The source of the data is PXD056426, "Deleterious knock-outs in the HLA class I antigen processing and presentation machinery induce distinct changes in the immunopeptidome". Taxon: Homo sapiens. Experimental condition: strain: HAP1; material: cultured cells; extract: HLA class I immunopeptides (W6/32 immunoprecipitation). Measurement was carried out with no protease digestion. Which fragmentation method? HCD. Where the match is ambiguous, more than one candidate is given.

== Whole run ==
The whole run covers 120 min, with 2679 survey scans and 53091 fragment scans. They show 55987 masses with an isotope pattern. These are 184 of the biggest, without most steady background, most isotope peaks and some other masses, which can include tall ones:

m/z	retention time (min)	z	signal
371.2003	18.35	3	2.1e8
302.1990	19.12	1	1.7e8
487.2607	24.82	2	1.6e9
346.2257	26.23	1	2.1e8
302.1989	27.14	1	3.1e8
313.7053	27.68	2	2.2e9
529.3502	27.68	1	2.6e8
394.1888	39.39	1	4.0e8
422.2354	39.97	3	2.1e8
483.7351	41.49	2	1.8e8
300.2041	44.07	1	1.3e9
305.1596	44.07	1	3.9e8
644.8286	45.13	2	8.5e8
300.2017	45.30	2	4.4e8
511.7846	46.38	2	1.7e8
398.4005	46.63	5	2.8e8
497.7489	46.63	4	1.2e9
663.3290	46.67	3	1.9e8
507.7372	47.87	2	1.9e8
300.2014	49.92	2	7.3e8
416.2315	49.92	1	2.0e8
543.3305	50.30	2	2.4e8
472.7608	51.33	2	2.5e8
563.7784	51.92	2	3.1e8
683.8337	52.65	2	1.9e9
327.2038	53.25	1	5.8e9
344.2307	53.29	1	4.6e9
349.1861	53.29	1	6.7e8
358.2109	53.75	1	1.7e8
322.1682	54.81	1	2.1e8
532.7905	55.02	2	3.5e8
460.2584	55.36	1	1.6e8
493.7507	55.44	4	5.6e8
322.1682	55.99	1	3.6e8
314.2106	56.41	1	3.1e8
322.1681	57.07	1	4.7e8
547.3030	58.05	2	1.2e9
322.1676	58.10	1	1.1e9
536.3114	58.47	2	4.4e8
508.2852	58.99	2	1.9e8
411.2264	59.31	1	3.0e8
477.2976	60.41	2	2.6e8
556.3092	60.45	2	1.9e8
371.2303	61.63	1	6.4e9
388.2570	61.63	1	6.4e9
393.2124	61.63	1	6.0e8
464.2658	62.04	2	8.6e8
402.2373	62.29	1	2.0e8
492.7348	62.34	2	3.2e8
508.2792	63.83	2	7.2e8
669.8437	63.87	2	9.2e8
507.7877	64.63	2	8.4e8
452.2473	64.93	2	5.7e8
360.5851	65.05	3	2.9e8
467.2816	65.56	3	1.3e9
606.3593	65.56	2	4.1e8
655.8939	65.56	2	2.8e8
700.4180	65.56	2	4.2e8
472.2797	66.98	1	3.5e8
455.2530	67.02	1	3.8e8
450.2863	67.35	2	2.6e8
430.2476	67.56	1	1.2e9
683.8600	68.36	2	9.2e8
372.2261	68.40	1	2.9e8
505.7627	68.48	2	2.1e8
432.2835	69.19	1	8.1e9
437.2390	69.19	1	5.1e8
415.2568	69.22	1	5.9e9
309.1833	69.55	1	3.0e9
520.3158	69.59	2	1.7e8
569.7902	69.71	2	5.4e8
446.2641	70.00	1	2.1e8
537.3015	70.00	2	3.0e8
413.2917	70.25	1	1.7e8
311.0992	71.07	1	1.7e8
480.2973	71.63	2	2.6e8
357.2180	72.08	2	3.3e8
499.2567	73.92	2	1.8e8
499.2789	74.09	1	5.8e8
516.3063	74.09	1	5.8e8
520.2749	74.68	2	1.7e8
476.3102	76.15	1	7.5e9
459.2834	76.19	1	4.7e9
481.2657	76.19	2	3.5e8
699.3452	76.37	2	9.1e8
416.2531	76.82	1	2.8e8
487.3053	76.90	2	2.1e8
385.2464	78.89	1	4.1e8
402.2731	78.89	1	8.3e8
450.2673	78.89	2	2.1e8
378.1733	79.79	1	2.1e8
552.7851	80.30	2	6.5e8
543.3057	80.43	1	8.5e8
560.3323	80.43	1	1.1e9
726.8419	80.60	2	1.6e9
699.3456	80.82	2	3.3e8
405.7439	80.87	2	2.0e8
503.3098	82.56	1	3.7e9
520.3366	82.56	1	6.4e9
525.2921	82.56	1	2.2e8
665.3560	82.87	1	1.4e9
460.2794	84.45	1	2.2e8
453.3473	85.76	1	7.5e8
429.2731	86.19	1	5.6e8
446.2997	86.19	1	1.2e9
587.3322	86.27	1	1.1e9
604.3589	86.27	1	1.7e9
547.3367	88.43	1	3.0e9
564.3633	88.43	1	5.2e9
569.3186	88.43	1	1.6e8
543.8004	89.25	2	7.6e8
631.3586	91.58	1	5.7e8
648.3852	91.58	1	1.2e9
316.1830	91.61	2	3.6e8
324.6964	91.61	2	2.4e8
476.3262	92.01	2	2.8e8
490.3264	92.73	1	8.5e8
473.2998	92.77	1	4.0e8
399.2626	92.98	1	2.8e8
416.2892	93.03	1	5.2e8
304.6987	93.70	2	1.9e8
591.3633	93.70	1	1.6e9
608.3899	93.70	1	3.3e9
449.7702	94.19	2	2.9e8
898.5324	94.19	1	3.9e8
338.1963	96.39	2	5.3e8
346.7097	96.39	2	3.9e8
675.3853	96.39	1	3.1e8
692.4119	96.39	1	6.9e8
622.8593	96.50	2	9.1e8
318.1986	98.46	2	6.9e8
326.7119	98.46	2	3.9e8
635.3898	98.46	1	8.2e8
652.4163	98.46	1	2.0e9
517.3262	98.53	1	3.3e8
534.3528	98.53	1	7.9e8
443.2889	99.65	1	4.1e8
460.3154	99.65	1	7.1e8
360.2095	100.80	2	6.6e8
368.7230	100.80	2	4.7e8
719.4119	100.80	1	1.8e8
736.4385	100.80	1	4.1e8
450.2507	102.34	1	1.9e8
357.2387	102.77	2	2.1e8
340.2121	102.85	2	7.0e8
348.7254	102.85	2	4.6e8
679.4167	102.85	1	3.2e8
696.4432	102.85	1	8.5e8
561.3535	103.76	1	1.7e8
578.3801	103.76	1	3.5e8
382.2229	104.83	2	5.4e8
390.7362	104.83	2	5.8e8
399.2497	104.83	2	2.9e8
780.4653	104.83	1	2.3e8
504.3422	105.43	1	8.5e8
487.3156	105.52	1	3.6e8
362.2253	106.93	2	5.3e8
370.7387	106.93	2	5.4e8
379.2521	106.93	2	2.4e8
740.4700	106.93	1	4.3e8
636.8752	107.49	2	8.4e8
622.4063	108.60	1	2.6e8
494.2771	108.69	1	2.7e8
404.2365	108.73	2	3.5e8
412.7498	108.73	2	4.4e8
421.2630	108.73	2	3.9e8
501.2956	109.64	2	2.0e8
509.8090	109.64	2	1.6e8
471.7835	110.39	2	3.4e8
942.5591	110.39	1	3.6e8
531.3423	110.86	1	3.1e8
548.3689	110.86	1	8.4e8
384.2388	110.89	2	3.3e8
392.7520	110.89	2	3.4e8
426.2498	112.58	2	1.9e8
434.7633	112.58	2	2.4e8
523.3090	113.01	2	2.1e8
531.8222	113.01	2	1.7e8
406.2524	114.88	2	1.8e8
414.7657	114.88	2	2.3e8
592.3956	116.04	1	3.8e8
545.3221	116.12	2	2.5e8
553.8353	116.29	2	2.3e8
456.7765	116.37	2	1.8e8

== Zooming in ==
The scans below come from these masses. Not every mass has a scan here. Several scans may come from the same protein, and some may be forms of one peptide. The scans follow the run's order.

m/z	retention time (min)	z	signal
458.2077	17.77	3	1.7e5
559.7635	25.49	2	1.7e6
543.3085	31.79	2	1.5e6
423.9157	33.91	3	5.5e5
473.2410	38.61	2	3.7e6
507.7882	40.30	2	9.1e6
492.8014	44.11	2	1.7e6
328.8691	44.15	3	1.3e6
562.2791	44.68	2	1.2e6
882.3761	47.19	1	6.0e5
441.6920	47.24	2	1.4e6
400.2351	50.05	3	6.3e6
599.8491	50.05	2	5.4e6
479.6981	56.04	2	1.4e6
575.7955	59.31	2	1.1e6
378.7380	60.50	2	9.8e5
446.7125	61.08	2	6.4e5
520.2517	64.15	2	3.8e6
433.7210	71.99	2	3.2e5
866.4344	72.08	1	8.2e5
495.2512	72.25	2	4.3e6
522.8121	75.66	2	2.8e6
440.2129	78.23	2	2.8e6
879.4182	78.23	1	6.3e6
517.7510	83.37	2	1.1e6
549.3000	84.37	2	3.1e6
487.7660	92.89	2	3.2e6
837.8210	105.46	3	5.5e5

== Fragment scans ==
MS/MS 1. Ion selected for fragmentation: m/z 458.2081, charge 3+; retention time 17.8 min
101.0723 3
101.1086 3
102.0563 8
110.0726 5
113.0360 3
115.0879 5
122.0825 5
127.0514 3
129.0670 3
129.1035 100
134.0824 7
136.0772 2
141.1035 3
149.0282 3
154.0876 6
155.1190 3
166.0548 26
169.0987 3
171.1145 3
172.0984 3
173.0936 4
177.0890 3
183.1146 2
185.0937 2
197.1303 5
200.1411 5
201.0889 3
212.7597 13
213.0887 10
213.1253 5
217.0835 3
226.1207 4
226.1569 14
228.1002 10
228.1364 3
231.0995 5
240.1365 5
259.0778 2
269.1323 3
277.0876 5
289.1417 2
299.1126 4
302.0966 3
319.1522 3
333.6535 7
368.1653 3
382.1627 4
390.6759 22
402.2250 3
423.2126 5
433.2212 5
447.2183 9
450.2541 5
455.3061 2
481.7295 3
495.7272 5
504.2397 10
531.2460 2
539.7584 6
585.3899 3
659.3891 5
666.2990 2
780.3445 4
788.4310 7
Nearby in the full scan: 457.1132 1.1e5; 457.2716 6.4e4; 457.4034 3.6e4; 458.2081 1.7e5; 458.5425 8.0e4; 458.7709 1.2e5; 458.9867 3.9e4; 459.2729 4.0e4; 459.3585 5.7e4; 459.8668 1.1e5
Candidates: {"REHNENLNAEM(+15.99)": "near certain, 99%"}
Annotated peaks: 166.0548 is y1 | 423.2126 is b3 | 269.1323 is b4(2+) | 666.2990 is b5 | 333.6535 is b5(2+) | 780.3445 is b6 | 390.6759 is b6(2+) | 447.2183 is b7(2+) | 504.2397 is b8(2+) | 539.7584 is b9(2+) | 231.0995 is y2-64 | 277.0876 is y2-18 | 382.1627 is b6-17(2+) | 495.7272 is b8-17(2+) | 531.2460 is b9-17(2+) | 102.0563 is immonium E | 110.0726 is immonium H

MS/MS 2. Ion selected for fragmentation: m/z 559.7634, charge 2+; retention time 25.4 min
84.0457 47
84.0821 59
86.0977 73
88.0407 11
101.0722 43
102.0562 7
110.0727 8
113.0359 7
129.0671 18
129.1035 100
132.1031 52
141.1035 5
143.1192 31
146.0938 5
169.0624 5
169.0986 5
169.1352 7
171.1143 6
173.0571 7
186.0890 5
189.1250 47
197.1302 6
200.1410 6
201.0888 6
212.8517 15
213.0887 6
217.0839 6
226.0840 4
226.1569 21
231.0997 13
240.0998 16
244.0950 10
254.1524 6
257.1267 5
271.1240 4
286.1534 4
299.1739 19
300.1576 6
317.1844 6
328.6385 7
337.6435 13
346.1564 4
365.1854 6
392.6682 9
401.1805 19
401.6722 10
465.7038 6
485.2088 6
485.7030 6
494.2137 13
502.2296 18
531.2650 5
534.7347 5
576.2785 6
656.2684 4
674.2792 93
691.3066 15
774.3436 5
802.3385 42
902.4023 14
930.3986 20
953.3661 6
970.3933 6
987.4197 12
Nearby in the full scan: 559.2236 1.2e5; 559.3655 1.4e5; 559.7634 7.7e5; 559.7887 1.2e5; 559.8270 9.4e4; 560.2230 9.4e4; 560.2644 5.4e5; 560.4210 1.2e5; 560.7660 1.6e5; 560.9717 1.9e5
Candidates: {"REDTGDQQGL": "near certain, 99%"}
Annotated peaks: 132.1031 is y1 | 189.1250 is y2 | 317.1844 is y3 | 286.1534 is b2 | 401.1805 is b3 | 502.2296 is b4 | 674.2792 is b6 | 337.6435 is b6(2+) | 802.3385 is b7 | 401.6722 is b7(2+) | 930.3986 is b8 | 465.7038 is b8(2+) | 987.4197 is b9 | 494.2137 is b9(2+) | 171.1143 is y2-18 | 299.1739 is y3-18 | 300.1576 is y3-17 | 271.1240 is b5-18(2+) | 656.2684 is b6-18 | 328.6385 is b6-18(2+) | 392.6682 is b7-18(2+) | 970.3933 is b9-17 | 485.7030 is b9-17(2+) | 774.3436 is a7 | 902.4023 is a8 | 173.0571 is int. GD | 186.0890 is int. QG | 217.0839 is int. DT | 244.0950 is int. DQ | 257.1267 is int. QQ | 84.0457 is immonium E-18 | 86.0977 is immonium L/I | 88.0407 is immonium D | 101.0722 is immonium Q | 102.0562 is immonium E

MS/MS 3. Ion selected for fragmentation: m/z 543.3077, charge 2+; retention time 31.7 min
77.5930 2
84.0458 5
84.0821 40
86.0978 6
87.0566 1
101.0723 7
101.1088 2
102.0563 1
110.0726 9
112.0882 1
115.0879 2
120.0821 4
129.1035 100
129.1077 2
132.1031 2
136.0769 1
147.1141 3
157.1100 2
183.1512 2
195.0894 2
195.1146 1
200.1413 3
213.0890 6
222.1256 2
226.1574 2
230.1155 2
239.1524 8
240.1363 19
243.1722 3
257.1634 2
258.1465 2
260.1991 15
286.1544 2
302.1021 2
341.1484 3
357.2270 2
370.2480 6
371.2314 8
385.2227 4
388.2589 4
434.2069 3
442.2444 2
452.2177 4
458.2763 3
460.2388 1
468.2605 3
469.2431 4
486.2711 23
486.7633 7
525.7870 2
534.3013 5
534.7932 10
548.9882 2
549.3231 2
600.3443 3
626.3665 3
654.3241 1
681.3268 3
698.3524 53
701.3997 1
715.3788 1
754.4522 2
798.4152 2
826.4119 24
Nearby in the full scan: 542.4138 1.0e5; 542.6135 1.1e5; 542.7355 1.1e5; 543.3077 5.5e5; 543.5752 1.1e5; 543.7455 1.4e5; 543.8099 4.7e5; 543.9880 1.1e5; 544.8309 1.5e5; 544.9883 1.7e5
Candidates: {"REVTPDQKL": "near certain, 99%"}
Annotated peaks: 132.1031 is y1 | 260.1991 is y2 | 388.2589 is y3 | 600.3443 is y5 | 286.1544 is b2 | 385.2227 is b3 | 486.2711 is b4 | 698.3524 is b6 | 826.4119 is b7 | 243.1722 is y2-17 | 370.2480 is y3-18 | 371.2314 is y3-17 | 468.2605 is b4-18 | 469.2431 is b4-17 | 681.3268 is b6-17 | 357.2270 is a3 | 458.2763 is a4 | 798.4152 is a7 | 534.3013 is p-18(2+) | 534.7932 is p-17(2+) | 341.1484 is int. PDQ | 84.0458 is immonium E-18 | 84.0821 is immonium K-17 | 86.0978 is immonium L/I | 101.0723 is immonium Q | 101.1088 is immonium K | 102.0563 is immonium E | 112.0882 is immonium R-17

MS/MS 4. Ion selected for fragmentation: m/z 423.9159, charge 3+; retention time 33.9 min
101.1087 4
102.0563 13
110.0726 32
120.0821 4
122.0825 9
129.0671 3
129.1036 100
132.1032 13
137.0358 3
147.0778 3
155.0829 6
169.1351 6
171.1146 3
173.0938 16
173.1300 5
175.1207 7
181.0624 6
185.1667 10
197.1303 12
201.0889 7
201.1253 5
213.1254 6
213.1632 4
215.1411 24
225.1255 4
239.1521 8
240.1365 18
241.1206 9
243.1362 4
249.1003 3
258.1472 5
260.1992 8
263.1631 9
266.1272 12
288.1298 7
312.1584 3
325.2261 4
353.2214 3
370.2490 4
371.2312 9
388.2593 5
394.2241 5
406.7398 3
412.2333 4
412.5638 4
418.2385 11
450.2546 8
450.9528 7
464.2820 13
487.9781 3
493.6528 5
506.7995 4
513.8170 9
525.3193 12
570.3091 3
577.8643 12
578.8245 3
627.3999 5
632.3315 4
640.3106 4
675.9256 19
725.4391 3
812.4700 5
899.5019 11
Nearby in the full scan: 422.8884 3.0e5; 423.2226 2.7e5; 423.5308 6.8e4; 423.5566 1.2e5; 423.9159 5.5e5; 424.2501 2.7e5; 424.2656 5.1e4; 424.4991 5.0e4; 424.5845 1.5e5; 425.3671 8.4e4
Candidates: {"KELSSSLHQKL": "near certain, 99%"}
Annotated peaks: 132.1032 is y1 | 260.1992 is y2 | 388.2593 is y3 | 525.3193 is y4 | 263.1631 is y4(2+) | 725.4391 is y6 | 812.4700 is y7 | 406.7398 is y7(2+) | 899.5019 is y8 | 450.2546 is y8(2+) | 506.7995 is y9(2+) | 258.1472 is b2 | 371.2312 is b3 | 632.3315 is b6 | 370.2490 is y3-18 | 240.1365 is b2-18 | 241.1206 is b2-17 | 353.2214 is b3-18 | 101.1087 is a1 | 418.2385 is p-17(3+) | 394.2241 is int. HQK | 102.0563 is immonium E | 110.0726 is immonium H

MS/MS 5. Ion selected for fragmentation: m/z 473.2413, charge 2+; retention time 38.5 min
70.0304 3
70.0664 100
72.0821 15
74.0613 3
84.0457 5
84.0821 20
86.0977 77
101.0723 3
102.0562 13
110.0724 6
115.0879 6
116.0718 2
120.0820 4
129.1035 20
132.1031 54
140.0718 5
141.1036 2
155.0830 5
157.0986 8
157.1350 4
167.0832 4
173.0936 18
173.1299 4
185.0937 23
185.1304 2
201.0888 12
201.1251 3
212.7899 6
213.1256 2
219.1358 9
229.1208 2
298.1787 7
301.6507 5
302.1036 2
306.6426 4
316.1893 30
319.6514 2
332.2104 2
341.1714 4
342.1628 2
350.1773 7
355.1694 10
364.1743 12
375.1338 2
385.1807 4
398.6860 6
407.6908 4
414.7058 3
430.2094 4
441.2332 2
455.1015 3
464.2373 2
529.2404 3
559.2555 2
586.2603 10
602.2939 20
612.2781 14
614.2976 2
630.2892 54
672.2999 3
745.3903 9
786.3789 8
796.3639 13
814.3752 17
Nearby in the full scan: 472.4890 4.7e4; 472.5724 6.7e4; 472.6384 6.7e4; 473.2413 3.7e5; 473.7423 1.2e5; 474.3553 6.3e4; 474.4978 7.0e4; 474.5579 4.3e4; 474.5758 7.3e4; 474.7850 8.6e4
Candidates: {"AEDRGTPSL": "near certain, 99%"}
Annotated peaks: 132.1031 is y1 | 219.1358 is y2 | 316.1893 is y3 | 745.3903 is y7 | 201.0888 is b2 | 529.2404 is b5 | 630.2892 is b6 | 364.1743 is b7(2+) | 814.3752 is b8 | 407.6908 is b8(2+) | 201.1251 is y2-18 | 298.1787 is y3-18 | 612.2781 is b6-18 | 306.6426 is b6-18(2+) | 355.1694 is b7-18(2+) | 796.3639 is b8-18 | 398.6860 is b8-18(2+) | 173.0936 is a2 | 602.2939 is a6 | 786.3789 is a8 | 464.2373 is p-18(2+) | 157.0986 is int. PS-28 | 167.0832 is int. PS-18 | 185.0937 is int. PS | 430.2094 is int. DRGT | 70.0664 is immonium P | 74.0613 is immonium T | 84.0457 is immonium E-18 | 86.0977 is immonium L/I | 102.0562 is immonium E

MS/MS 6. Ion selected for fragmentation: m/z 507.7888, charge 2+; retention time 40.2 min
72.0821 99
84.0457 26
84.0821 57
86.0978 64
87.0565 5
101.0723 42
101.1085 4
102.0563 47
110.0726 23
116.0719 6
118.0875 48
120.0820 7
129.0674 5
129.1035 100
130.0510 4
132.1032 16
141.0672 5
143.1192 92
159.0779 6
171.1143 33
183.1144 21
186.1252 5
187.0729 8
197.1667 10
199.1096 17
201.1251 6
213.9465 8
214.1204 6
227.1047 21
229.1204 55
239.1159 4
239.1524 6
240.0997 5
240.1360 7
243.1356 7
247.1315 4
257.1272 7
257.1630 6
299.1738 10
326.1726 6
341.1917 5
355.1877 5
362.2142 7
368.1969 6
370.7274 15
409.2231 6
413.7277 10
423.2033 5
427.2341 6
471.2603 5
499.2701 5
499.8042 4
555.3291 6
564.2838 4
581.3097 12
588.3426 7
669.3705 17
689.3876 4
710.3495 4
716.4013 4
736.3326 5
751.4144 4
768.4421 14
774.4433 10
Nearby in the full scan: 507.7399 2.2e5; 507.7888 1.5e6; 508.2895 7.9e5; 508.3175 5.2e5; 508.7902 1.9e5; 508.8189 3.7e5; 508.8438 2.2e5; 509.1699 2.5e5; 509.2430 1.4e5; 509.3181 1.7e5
Candidates: {"GLQQKNVEV": "near certain, 99%"}
Annotated peaks: 118.0875 is y1 | 247.1315 is y2 | 588.3426 is y5 | 716.4013 is y6 | 171.1143 is b2 | 299.1738 is b3 | 427.2341 is b4 | 555.3291 is b5 | 669.3705 is b6 | 768.4421 is b7 | 229.1204 is y2-18 | 413.7277 is y7-18(2+) | 409.2231 is b4-18 | 751.4144 is b7-17 | 143.1192 is a2 | 499.2701 is p-17(2+) | 186.1252 is int. NV-28 | 214.1204 is int. NV | 257.1272 is int. QQ | 257.1630 is int. QK | 471.2603 is int. KNVE | 72.0821 is immonium V | 84.0457 is immonium E-18 | 84.0821 is immonium K-17 | 86.0978 is immonium L/I | 87.0565 is immonium N | 101.0723 is immonium Q | 101.1085 is immonium K | 102.0563 is immonium E

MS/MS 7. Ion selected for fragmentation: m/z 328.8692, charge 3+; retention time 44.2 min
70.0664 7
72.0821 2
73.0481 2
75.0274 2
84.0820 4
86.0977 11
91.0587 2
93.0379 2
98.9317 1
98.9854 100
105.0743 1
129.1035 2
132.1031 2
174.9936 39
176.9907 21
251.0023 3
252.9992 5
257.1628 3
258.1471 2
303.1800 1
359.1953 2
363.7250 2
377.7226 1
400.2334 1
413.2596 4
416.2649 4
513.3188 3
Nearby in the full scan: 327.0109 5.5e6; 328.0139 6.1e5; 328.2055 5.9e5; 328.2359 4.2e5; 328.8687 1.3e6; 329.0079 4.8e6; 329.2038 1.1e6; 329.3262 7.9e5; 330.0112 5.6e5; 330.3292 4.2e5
Candidates: {"KETLPGARI": "very likely, 90%"}
Annotated peaks: 132.1031 is y1 | 416.2649 is y4 | 513.3188 is y5 | 257.1628 is y5(2+) | 258.1471 is b2 | 359.1953 is b3 | 70.0664 is immonium P | 84.0820 is immonium K-17 | 86.0977 is immonium L/I

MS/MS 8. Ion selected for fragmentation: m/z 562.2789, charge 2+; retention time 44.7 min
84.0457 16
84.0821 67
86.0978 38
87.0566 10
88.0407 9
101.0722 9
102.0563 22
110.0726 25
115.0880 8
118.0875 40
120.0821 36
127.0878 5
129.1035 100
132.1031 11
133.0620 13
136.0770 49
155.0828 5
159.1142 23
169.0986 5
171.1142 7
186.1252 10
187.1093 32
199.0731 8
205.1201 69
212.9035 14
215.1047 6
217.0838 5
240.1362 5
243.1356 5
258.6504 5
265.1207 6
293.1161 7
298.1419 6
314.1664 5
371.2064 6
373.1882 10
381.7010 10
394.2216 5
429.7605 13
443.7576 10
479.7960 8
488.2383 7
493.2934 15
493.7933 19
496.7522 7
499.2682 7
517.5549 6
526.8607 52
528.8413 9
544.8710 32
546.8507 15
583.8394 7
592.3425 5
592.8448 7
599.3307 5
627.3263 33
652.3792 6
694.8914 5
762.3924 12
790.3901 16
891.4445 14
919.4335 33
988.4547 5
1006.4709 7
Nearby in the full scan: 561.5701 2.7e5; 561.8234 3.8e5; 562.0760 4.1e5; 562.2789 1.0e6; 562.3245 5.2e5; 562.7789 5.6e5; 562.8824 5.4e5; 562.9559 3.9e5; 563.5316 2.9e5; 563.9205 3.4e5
Candidates: {"DVRQQYESV": "near certain, 99%"}
Annotated peaks: 118.0875 is y1 | 205.1201 is y2 | 215.1047 is b2 | 371.2064 is b3 | 499.2682 is b4 | 627.3263 is b5 | 314.1664 is b5(2+) | 790.3901 is b6 | 919.4335 is b7 | 1006.4709 is b8 | 891.4445 is y7-18 | 988.4547 is b8-18 | 88.0407 is a1 | 187.1093 is a2 | 599.3307 is a5 | 762.3924 is a6 | 84.0457 is immonium E-18 | 101.0722 is immonium Q | 102.0563 is immonium E | 136.0770 is immonium Y

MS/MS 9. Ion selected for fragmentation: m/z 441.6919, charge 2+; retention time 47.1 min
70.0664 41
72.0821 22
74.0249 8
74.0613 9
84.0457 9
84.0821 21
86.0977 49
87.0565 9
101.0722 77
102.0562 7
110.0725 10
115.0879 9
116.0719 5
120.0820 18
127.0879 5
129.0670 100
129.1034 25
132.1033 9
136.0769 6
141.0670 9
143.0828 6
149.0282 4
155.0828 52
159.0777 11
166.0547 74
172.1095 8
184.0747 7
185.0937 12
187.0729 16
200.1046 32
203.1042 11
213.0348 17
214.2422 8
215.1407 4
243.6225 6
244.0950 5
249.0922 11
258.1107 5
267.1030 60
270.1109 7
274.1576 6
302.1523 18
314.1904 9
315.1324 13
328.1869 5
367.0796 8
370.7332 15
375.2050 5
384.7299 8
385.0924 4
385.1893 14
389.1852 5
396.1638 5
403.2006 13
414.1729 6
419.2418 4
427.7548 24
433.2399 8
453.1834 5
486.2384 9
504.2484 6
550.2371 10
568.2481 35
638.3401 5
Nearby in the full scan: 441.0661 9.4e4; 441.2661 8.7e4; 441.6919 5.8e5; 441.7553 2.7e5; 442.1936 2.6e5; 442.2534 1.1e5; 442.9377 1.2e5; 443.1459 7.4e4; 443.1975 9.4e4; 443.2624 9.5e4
Candidates: {"GAADPGFTM(+15.99)": "near certain, 99%"}
Annotated peaks: 166.0547 is y1 | 267.1030 is y2 | 414.1729 is y3 | 568.2481 is y5 | 129.0670 is b2 | 200.1046 is b3 | 315.1324 is b4 | 102.0562 is y1-64 | 203.1042 is y2-64 | 249.0922 is y2-18 | 396.1638 is y3-18 | 453.1834 is y4-18 | 504.2484 is y5-64 | 550.2371 is y5-18 | 101.0722 is a2 | 172.1095 is a3 | 115.0879 is int. AA-28 | 127.0879 is int. PG-28 | 143.0828 is int. AA | 155.0828 is int. PG | 159.0777 is int. AD-28 | 187.0729 is int. AD | 258.1107 is int. AAD | 270.1109 is int. DPG | 302.1523 is int. PGF | 403.2006 is int. PGFT | 70.0664 is immonium P | 74.0613 is immonium T | 120.0820 is immonium F

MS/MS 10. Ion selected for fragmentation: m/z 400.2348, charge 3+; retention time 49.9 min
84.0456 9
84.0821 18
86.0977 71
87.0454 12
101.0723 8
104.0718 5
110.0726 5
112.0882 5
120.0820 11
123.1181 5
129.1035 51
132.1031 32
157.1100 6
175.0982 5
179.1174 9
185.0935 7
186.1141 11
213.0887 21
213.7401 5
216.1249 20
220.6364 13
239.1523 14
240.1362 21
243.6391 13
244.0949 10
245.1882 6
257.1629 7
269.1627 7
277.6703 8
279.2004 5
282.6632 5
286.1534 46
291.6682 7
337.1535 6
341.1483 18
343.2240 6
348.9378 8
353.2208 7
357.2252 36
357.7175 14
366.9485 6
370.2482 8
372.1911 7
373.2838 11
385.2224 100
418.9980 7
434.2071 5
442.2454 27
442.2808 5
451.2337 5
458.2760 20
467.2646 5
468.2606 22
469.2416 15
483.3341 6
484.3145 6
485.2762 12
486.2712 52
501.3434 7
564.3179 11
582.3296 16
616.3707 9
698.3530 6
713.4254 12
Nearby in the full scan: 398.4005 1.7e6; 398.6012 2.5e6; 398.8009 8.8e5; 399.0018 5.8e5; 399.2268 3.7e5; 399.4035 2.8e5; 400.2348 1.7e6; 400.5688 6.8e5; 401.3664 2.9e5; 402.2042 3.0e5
Against scan 3, the neutral mass is about 113.08 Da heavier. Shared peaks include that scan's b2, b3, b4, b6 and y1. Shifted by that mass: that scan's y2 to 373.2838 (y3 here), y3 to 501.3434 (y4 here), y5 to 713.4254 (y6 here).
Candidates: {"REVTPDQKLL": "near certain, 99%"}
Annotated peaks: 132.1031 is y1 | 245.1882 is y2 | 373.2838 is y3 | 501.3434 is y4 | 616.3707 is y5 | 713.4254 is y6 | 286.1534 is b2 | 385.2224 is b3 | 486.2712 is b4 | 243.6391 is b4(2+) | 698.3530 is b6 | 483.3341 is y4-18 | 484.3145 is y4-17 | 468.2606 is b4-18 | 469.2416 is b4-17 | 458.2760 is a4 | 185.0935 is int. PD-28 | 213.0887 is int. PD | 244.0949 is int. DQ | 257.1629 is int. QK | 341.1483 is int. PDQ | 370.2482 is int. QKL | 372.1911 is int. DQK | 485.2762 is int. DQKL | 582.3296 is int. PDQKL | 84.0456 is immonium E-18 | 84.0821 is immonium K-17 | 86.0977 is immonium L/I | 101.0723 is immonium Q | 112.0882 is immonium R-17

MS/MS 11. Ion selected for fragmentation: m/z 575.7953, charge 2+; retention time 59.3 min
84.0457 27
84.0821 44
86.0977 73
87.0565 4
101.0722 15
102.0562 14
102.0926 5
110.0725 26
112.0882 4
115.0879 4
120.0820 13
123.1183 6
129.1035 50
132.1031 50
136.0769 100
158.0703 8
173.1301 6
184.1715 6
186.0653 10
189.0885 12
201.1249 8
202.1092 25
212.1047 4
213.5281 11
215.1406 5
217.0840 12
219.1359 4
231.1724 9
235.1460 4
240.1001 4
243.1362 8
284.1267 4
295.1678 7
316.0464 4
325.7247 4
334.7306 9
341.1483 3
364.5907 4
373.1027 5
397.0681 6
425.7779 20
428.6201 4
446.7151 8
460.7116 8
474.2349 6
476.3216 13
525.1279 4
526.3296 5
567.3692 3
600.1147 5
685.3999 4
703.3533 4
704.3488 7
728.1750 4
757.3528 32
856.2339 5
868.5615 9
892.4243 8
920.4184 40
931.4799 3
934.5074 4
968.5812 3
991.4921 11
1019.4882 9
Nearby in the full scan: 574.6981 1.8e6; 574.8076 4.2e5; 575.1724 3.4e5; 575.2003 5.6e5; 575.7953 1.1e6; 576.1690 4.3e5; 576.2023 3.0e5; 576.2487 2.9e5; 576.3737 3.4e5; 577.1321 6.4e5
Candidates: {"SETRPGEYVL": "near certain, 99%"}
Annotated peaks: 132.1031 is y1 | 231.1724 is y2 | 934.5074 is y8 | 217.0840 is b2 | 474.2349 is b4 | 757.3528 is b7 | 920.4184 is b8 | 460.7116 is b8(2+) | 1019.4882 is b9 | 189.0885 is a2 | 892.4243 is a8 | 991.4921 is a9 | 284.1267 is int. PGE | 84.0457 is immonium E-18 | 86.0977 is immonium L/I | 102.0562 is immonium E | 112.0882 is immonium R-17 | 136.0769 is immonium Y

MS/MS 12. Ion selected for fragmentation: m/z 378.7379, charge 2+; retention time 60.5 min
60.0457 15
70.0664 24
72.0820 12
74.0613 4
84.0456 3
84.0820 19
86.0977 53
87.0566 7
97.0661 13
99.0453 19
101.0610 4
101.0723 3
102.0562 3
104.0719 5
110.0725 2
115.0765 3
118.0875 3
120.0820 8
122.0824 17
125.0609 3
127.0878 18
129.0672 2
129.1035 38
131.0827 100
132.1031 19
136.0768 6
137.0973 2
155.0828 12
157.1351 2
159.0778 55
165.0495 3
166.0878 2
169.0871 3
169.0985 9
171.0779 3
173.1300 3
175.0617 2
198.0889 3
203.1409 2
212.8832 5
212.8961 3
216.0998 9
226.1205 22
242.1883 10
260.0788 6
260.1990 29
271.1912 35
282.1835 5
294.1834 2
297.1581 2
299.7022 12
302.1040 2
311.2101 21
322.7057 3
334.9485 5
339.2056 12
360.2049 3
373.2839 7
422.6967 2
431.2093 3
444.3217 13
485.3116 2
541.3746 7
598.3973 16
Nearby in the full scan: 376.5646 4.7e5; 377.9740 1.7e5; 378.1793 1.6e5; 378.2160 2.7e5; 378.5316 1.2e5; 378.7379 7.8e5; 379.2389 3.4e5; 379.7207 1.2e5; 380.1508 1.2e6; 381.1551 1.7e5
Candidates: {"SAGPAIKL": "near certain, 99%"}
Annotated peaks: 132.1031 is y1 | 260.1990 is y2 | 373.2839 is y3 | 444.3217 is y4 | 541.3746 is y5 | 271.1912 is y5(2+) | 598.3973 is y6 | 299.7022 is y6(2+) | 159.0778 is b2 | 216.0998 is b3 | 242.1883 is y2-18 | 198.0889 is b3-18 | 60.0457 is a1 | 131.0827 is a2 | 101.0723 is int. AG-28 | 127.0878 is int. GP-28 | 129.0672 is int. AG | 155.0828 is int. GP | 169.0985 is int. PA | 226.1205 is int. AGP | 282.1835 is int. PAI | 297.1581 is int. AGPA | 339.2056 is int. GPAI | 70.0664 is immonium P | 84.0820 is immonium K-17 | 86.0977 is immonium L/I

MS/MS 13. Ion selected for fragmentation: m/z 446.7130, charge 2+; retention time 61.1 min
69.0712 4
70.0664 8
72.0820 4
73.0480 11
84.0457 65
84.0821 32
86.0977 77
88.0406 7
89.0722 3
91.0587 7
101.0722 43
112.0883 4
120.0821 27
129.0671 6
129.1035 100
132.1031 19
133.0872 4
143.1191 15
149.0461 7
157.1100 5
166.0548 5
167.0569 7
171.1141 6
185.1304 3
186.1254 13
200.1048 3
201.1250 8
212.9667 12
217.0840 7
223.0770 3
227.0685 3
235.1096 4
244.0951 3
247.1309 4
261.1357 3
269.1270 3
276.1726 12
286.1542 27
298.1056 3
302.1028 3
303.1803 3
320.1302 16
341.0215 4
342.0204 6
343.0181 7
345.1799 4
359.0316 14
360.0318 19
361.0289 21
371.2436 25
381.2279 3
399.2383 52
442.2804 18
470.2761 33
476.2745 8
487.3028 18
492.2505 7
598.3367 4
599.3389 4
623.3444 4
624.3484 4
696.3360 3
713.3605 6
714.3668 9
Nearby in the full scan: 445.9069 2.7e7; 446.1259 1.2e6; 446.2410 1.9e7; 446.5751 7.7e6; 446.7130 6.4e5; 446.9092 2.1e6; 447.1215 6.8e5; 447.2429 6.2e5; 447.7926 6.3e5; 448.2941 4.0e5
Candidates: {"GLDISSPGM(+15.99)": "near certain, 99%"}
Annotated peaks: 166.0548 is y1 | 223.0770 is y2 | 320.1302 is y3 | 171.1141 is b2 | 143.1191 is a2 | 70.0664 is immonium P | 86.0977 is immonium L/I | 88.0406 is immonium D
Another precursor seems to contribute: REIAQDFKTDL [z=3] - 132.1031 is y1 | 247.1309 is y2 | 286.1542 is b2 | 399.2383 is b3 | 470.2761 is b4 | 476.2745 is y4 | 598.3367 is b5 | 623.3444 is y5 | 713.3605 is b6

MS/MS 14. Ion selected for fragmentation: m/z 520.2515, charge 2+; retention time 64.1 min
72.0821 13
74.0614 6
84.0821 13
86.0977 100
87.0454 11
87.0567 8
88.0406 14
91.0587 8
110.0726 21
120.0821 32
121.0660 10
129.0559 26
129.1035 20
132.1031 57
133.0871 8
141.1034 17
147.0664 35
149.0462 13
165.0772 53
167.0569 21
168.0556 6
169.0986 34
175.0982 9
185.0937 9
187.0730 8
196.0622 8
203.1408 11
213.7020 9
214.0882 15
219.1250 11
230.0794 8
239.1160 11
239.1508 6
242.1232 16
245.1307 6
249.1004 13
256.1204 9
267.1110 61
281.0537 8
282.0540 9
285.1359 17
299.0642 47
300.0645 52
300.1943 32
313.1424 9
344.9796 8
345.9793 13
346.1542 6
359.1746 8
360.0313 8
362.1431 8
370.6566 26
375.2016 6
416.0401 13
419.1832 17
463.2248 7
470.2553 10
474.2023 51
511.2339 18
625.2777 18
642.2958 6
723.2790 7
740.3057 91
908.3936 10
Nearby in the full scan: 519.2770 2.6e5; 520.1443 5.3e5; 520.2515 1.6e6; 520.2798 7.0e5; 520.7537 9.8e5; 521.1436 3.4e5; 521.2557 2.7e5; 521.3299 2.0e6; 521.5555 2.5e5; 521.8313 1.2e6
Candidates: {"HEPFNDPAL": "near certain, 99%"}
Annotated peaks: 132.1031 is y1 | 203.1408 is y2 | 300.1943 is y3 | 267.1110 is b2 | 511.2339 is b4 | 256.1204 is b4(2+) | 625.2777 is b5 | 313.1424 is b5(2+) | 740.3057 is b6 | 370.6566 is b6(2+) | 419.1832 is b7(2+) | 908.3936 is b8 | 249.1004 is b2-18 | 346.1542 is b3-18 | 723.2790 is b6-17 | 362.1431 is b6-17(2+) | 239.1160 is a2 | 141.1034 is int. PA-28 | 169.0986 is int. PA | 230.0794 is int. ND | 245.1307 is int. PF | 359.1746 is int. PFN | 474.2023 is int. PFND | 642.2958 is int. PFNDPA | 86.0977 is immonium L/I | 87.0567 is immonium N | 88.0406 is immonium D | 110.0726 is immonium H | 120.0821 is immonium F

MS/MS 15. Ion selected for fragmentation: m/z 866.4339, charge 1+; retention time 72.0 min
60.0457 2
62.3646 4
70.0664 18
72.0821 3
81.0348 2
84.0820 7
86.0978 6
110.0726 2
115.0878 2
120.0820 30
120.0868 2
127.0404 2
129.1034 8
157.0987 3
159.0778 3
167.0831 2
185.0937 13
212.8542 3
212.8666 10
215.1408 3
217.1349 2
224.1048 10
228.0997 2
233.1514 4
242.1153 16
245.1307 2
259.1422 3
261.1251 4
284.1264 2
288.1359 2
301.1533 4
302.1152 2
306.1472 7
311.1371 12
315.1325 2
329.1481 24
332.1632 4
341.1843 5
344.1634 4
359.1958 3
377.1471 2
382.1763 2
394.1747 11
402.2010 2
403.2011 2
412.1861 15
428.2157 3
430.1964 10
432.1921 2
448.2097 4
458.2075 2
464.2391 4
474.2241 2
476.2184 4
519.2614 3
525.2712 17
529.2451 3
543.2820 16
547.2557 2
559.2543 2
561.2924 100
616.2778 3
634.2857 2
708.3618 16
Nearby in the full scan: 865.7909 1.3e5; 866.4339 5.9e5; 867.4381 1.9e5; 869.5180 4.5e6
Candidates: {"SAFPSGSTL": "near certain, 99%"}
Annotated peaks: 233.1514 is y2 | 464.2391 is y5 | 561.2924 is y6 | 708.3618 is y7 | 159.0778 is b2 | 306.1472 is b3 | 403.2011 is b4 | 547.2557 is b6 | 634.2857 is b7 | 215.1408 is y2-18 | 359.1958 is y4-18 | 543.2820 is y6-18 | 529.2451 is b6-18 | 616.2778 is b7-18 | 60.0457 is a1 | 519.2614 is a6 | 157.0987 is int. PS-28 | 167.0831 is int. PS-18 | 185.0937 is int. PS | 217.1349 is int. FP-28 | 224.1048 is int. PSG-18 | 242.1153 is int. PSG | 245.1307 is int. FP | 329.1481 is int. PSGS | 332.1632 is int. FPS | 430.1964 is int. PSGST | 70.0664 is immonium P | 86.0978 is immonium L/I | 120.0820 is immonium F

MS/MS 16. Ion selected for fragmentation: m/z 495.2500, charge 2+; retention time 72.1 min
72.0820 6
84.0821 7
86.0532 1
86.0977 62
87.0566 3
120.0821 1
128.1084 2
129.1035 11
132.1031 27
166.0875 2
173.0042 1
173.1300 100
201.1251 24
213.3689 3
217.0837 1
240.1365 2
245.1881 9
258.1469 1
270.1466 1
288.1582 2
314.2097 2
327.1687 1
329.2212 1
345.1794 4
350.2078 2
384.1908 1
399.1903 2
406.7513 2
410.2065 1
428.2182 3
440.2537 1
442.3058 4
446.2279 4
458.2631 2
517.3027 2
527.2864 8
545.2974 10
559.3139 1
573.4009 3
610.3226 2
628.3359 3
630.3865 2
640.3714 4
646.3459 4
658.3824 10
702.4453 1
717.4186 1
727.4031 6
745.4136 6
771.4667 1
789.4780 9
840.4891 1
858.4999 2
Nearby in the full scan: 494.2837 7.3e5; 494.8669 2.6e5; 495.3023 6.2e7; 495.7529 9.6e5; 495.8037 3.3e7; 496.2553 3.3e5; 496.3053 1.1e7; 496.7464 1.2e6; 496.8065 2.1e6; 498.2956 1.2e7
Candidates: no confident match

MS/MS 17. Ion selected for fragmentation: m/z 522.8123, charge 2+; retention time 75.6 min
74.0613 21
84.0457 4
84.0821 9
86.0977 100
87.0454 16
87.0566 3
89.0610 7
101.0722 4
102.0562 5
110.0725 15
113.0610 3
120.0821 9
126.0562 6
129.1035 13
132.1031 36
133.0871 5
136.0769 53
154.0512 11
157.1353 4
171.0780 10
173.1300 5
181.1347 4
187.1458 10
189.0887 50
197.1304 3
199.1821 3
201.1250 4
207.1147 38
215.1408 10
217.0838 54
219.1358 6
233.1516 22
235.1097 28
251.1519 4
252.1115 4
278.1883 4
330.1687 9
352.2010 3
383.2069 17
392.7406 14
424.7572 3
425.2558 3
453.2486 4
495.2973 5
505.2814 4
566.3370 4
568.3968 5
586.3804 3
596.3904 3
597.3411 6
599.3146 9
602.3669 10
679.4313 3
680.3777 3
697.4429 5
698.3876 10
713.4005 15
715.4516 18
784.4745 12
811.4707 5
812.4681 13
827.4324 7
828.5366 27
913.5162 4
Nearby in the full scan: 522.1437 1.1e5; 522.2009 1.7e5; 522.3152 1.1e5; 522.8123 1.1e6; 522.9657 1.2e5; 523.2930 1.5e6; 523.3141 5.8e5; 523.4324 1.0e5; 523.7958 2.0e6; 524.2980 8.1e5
Candidates: {"SELIRNVTL": "near certain, 99%"}
Annotated peaks: 132.1031 is y1 | 233.1516 is y2 | 602.3669 is y5 | 715.4516 is y6 | 828.5366 is y7 | 217.0838 is b2 | 330.1687 is b3 | 713.4005 is b6 | 812.4681 is b7 | 913.5162 is b8 | 215.1408 is y2-18 | 697.4429 is y6-18 | 189.0887 is a2 | 784.4745 is a7 | 173.1300 is int. VT-28 | 201.1250 is int. VT | 74.0613 is immonium T | 84.0457 is immonium E-18 | 86.0977 is immonium L/I | 87.0566 is immonium N | 102.0562 is immonium E

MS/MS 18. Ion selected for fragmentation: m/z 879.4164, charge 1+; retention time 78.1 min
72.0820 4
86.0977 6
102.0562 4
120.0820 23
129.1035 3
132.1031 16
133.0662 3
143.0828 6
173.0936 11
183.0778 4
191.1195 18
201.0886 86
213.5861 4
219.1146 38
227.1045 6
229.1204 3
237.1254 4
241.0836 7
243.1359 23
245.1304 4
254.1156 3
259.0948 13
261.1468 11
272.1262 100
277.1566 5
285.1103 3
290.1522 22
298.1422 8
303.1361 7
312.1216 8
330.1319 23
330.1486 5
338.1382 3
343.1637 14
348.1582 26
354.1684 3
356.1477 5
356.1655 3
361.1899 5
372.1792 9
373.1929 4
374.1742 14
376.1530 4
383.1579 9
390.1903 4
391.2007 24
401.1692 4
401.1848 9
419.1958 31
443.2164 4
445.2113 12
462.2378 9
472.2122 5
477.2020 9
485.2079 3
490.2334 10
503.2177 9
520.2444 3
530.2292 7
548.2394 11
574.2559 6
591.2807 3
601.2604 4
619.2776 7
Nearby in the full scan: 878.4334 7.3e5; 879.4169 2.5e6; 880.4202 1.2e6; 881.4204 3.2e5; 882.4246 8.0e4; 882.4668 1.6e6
Candidates: {"AEAFAEEL": "near certain, 99%"}
Annotated peaks: 132.1031 is y1 | 261.1468 is y2 | 390.1903 is y3 | 201.0886 is b2 | 272.1262 is b3 | 419.1958 is b4 | 490.2334 is b5 | 619.2776 is b6 | 243.1359 is y2-18 | 372.1792 is y3-18 | 443.2164 is y4-18 | 401.1848 is b4-18 | 601.2604 is b6-18 | 173.0936 is a2 | 391.2007 is a4 | 462.2378 is a5 | 591.2807 is a6 | 191.1195 is int. AF-28 | 219.1146 is int. AF | 241.0836 is int. EE-18 | 259.0948 is int. EE | 290.1522 is int. AFA | 312.1216 is int. AEE-18 | 330.1319 is int. AEE | 330.1486 is int. EAF-18 | 348.1582 is int. EAF | 477.2020 is int. FAEE | 86.0977 is immonium L/I | 102.0562 is immonium E | 120.0820 is immonium F

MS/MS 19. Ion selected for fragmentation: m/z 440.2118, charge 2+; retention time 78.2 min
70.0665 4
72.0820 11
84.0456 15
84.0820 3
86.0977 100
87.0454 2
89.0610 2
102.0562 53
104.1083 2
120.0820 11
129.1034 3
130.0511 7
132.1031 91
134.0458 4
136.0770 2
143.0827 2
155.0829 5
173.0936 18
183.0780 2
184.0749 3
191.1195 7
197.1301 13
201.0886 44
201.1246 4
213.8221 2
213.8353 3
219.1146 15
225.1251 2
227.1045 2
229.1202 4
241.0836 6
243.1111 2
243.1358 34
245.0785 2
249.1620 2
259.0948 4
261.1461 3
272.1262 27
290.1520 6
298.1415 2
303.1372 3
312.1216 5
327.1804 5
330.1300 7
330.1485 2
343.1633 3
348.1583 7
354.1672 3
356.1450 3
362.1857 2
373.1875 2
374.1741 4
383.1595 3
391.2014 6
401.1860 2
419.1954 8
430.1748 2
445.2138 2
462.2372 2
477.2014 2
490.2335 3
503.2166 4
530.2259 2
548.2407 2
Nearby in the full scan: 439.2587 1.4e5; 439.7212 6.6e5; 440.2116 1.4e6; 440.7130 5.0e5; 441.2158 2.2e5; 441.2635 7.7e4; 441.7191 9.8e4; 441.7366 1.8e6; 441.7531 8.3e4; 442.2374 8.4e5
Same neutral mass as scan 18, at another charge and at about the same time. Shared peaks include scan 18's b2, b3, b4, b5, y1 and y2.
Candidates: {"AEAFAEEL": "near certain, 99%"}
Annotated peaks: 132.1031 is y1 | 261.1461 is y2 | 201.0886 is b2 | 272.1262 is b3 | 419.1954 is b4 | 490.2335 is b5 | 243.1358 is y2-18 | 183.0780 is b2-18 | 401.1860 is b4-18 | 173.0936 is a2 | 391.2014 is a4 | 462.2372 is a5 | 191.1195 is int. AF-28 | 219.1146 is int. AF | 241.0836 is int. EE-18 | 259.0948 is int. EE | 290.1520 is int. AFA | 312.1216 is int. AEE-18 | 330.1300 is int. AEE | 330.1485 is int. EAF-18 | 348.1583 is int. EAF | 477.2014 is int. FAEE | 84.0456 is immonium E-18 | 86.0977 is immonium L/I | 102.0562 is immonium E | 120.0820 is immonium F

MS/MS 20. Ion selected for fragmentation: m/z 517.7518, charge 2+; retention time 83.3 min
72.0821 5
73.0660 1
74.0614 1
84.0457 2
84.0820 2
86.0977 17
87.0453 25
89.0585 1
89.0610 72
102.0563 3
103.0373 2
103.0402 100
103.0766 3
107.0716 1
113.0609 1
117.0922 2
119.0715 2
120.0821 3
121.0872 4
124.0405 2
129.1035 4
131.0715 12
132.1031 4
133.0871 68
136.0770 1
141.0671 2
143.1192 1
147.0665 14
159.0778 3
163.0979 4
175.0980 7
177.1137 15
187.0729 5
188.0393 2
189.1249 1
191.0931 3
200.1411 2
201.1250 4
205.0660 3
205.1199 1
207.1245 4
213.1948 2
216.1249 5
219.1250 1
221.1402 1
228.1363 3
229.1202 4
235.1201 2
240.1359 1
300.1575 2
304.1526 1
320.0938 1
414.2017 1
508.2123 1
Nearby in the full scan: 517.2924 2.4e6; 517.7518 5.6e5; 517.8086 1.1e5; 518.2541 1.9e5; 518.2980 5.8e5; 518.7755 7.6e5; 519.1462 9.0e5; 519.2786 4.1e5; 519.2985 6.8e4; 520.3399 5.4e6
Candidates: {"GELNIGM(+15.99)DGL": "very likely, 90%"}
Annotated peaks: 132.1031 is y1 | 189.1249 is y2 | 304.1526 is y3 | 508.2123 is y5 | 187.0729 is b2 | 300.1575 is b3 | 414.2017 is b4 | 159.0778 is a2 | 84.0457 is immonium E-18 | 86.0977 is immonium L/I | 102.0563 is immonium E

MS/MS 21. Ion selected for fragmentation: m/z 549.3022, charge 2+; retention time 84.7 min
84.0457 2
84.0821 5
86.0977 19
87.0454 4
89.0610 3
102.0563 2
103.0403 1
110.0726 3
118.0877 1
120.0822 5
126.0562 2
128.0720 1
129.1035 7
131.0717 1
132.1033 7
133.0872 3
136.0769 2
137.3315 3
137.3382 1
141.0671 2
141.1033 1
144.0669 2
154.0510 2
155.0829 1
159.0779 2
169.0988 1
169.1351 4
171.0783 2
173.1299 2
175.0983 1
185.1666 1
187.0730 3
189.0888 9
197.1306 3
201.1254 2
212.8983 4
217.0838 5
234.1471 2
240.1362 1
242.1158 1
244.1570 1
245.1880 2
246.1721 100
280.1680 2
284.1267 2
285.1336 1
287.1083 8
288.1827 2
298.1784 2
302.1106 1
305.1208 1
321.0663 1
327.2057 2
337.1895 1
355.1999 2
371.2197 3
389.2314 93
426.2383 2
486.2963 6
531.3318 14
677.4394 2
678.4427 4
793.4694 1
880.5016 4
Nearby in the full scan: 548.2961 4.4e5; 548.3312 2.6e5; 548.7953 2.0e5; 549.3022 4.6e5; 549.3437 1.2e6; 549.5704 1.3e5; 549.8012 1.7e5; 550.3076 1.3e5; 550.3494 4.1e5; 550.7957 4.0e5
Candidates: {"GEPVTQPGSLL": "near certain, 99%"}
Annotated peaks: 132.1033 is y1 | 245.1880 is y2 | 486.2963 is y5 | 187.0730 is b2 | 284.1267 is b3 | 159.0779 is a2 | 242.1158 is int. PGS | 280.1680 is int. PVT-18 | 298.1784 is int. PVT | 355.1999 is int. PGSL | 426.2383 is int. PVTQ | 84.0457 is immonium E-18 | 86.0977 is immonium L/I | 102.0563 is immonium E

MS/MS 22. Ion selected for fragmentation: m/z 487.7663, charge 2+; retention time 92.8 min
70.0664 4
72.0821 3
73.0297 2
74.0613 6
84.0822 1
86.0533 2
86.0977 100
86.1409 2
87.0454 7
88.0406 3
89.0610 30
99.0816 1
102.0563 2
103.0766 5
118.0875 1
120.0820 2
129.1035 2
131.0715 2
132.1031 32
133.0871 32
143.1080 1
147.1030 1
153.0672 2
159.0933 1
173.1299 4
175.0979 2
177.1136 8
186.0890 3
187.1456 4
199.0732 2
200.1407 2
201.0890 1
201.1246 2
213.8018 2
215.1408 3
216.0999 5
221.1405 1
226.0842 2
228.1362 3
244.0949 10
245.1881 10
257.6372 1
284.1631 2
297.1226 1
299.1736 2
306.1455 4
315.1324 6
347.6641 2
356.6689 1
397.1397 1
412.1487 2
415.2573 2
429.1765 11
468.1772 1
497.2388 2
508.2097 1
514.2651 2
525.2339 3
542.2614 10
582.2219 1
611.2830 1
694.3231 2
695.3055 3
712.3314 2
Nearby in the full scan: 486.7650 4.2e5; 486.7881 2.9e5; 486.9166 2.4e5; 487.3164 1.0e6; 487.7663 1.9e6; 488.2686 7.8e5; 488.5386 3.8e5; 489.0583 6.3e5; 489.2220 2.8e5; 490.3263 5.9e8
Candidates: {"NEANISTLL": "near certain, 99%"}
Annotated peaks: 132.1031 is y1 | 245.1881 is y2 | 244.0949 is b2 | 315.1324 is b3 | 429.1765 is b4 | 542.2614 is b5 | 415.2573 is y4-18 | 226.0842 is b2-18 | 297.1226 is b3-18 | 412.1487 is b4-17 | 525.2339 is b5-17 | 611.2830 is b6-18 | 712.3314 is b7-18 | 216.0999 is a2 | 514.2651 is a5 | 173.1299 is int. IS-28 | 186.0890 is int. AN | 187.1456 is int. TL-28 | 200.1407 is int. NI-28 | 201.0890 is int. EA | 201.1246 is int. IS | 215.1408 is int. TL | 228.1362 is int. NI | 299.1736 is int. ANI | 74.0613 is immonium T | 86.0977 is immonium L/I | 102.0563 is immonium E

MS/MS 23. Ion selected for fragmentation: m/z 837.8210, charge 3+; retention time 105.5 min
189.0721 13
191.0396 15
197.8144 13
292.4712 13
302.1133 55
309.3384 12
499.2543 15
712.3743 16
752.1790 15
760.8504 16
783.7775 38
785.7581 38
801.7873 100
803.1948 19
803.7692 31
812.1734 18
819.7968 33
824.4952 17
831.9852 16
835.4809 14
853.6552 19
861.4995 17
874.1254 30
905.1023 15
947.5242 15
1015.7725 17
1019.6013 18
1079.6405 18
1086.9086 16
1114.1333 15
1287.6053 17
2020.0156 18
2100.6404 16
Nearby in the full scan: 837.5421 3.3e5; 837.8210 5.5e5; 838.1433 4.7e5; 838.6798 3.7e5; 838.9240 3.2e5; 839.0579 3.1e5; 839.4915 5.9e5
Candidates: no reliable match

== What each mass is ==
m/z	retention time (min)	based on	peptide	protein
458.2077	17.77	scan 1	REHNENLNAEM(+15.99)	HMMR
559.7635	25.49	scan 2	REDTGDQQGL	CHAF1A
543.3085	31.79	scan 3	REVTPDQKL	PRELID1
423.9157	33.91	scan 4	KELSSSLHQKL	HMMR
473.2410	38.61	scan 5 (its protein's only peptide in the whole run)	AEDRGTPSL	PCDH18 (rests on one peptide)
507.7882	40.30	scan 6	GLQQKNVEV	MORF4L1
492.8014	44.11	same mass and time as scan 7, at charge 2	KETLPGARI	MTR
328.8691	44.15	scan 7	KETLPGARI	MTR
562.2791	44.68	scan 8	DVRQQYESV	VIM
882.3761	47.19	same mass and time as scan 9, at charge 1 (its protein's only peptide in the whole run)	GAADPGFTM(+15.99)	LRCH2 (rests on one peptide)
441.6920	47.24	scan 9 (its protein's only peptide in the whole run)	GAADPGFTM(+15.99)	LRCH2 (rests on one peptide)
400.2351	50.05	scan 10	REVTPDQKLL	PRELID1
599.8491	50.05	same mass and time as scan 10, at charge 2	REVTPDQKLL	PRELID1
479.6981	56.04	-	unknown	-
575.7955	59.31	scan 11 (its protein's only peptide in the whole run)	SETRPGEYVL	SH2B2 (rests on one peptide)
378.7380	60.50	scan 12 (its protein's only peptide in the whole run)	SAGPAIKL	ELFN2 (rests on one peptide)
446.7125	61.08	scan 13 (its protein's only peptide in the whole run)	GLDISSPGM(+15.99)	TAF7 (rests on one peptide)
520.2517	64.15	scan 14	HEPFNDPAL	CYFIP1
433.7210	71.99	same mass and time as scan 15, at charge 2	SAFPSGSTL	TESMIN
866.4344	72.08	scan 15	SAFPSGSTL	TESMIN
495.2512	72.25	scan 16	unknown	-
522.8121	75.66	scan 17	SELIRNVTL	EFTUD2
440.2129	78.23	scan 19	AEAFAEEL	MTR
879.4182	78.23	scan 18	AEAFAEEL	MTR
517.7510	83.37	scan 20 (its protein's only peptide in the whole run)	GELNIGM(+15.99)DGL	WDR47 (rests on one peptide)
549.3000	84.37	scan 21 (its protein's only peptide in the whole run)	GEPVTQPGSLL	BMF (rests on one peptide)
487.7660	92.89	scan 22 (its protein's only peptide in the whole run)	NEANISTLL	AP3B1 (rests on one peptide)
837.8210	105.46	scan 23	unknown	-

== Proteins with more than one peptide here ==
- Scans 1 and 4: 2 peptides of Hyaluronan mediated motility receptor (HMMR, O75330). These scans cover residues 308-318 and 350-360 of its 724 residues.
- Scans 3 and 10: 2 peptides of PRELI domain-containing protein 1, mitochondrial (PRELID1, Q9Y255). These scans cover residues 42-51 of its 219 residues.
- Scans 7, 18 and 19: 2 peptides of Methionine synthase (MTR, Q99707). These scans cover residues 565-573 and 1134-1141 of its 1265 residues.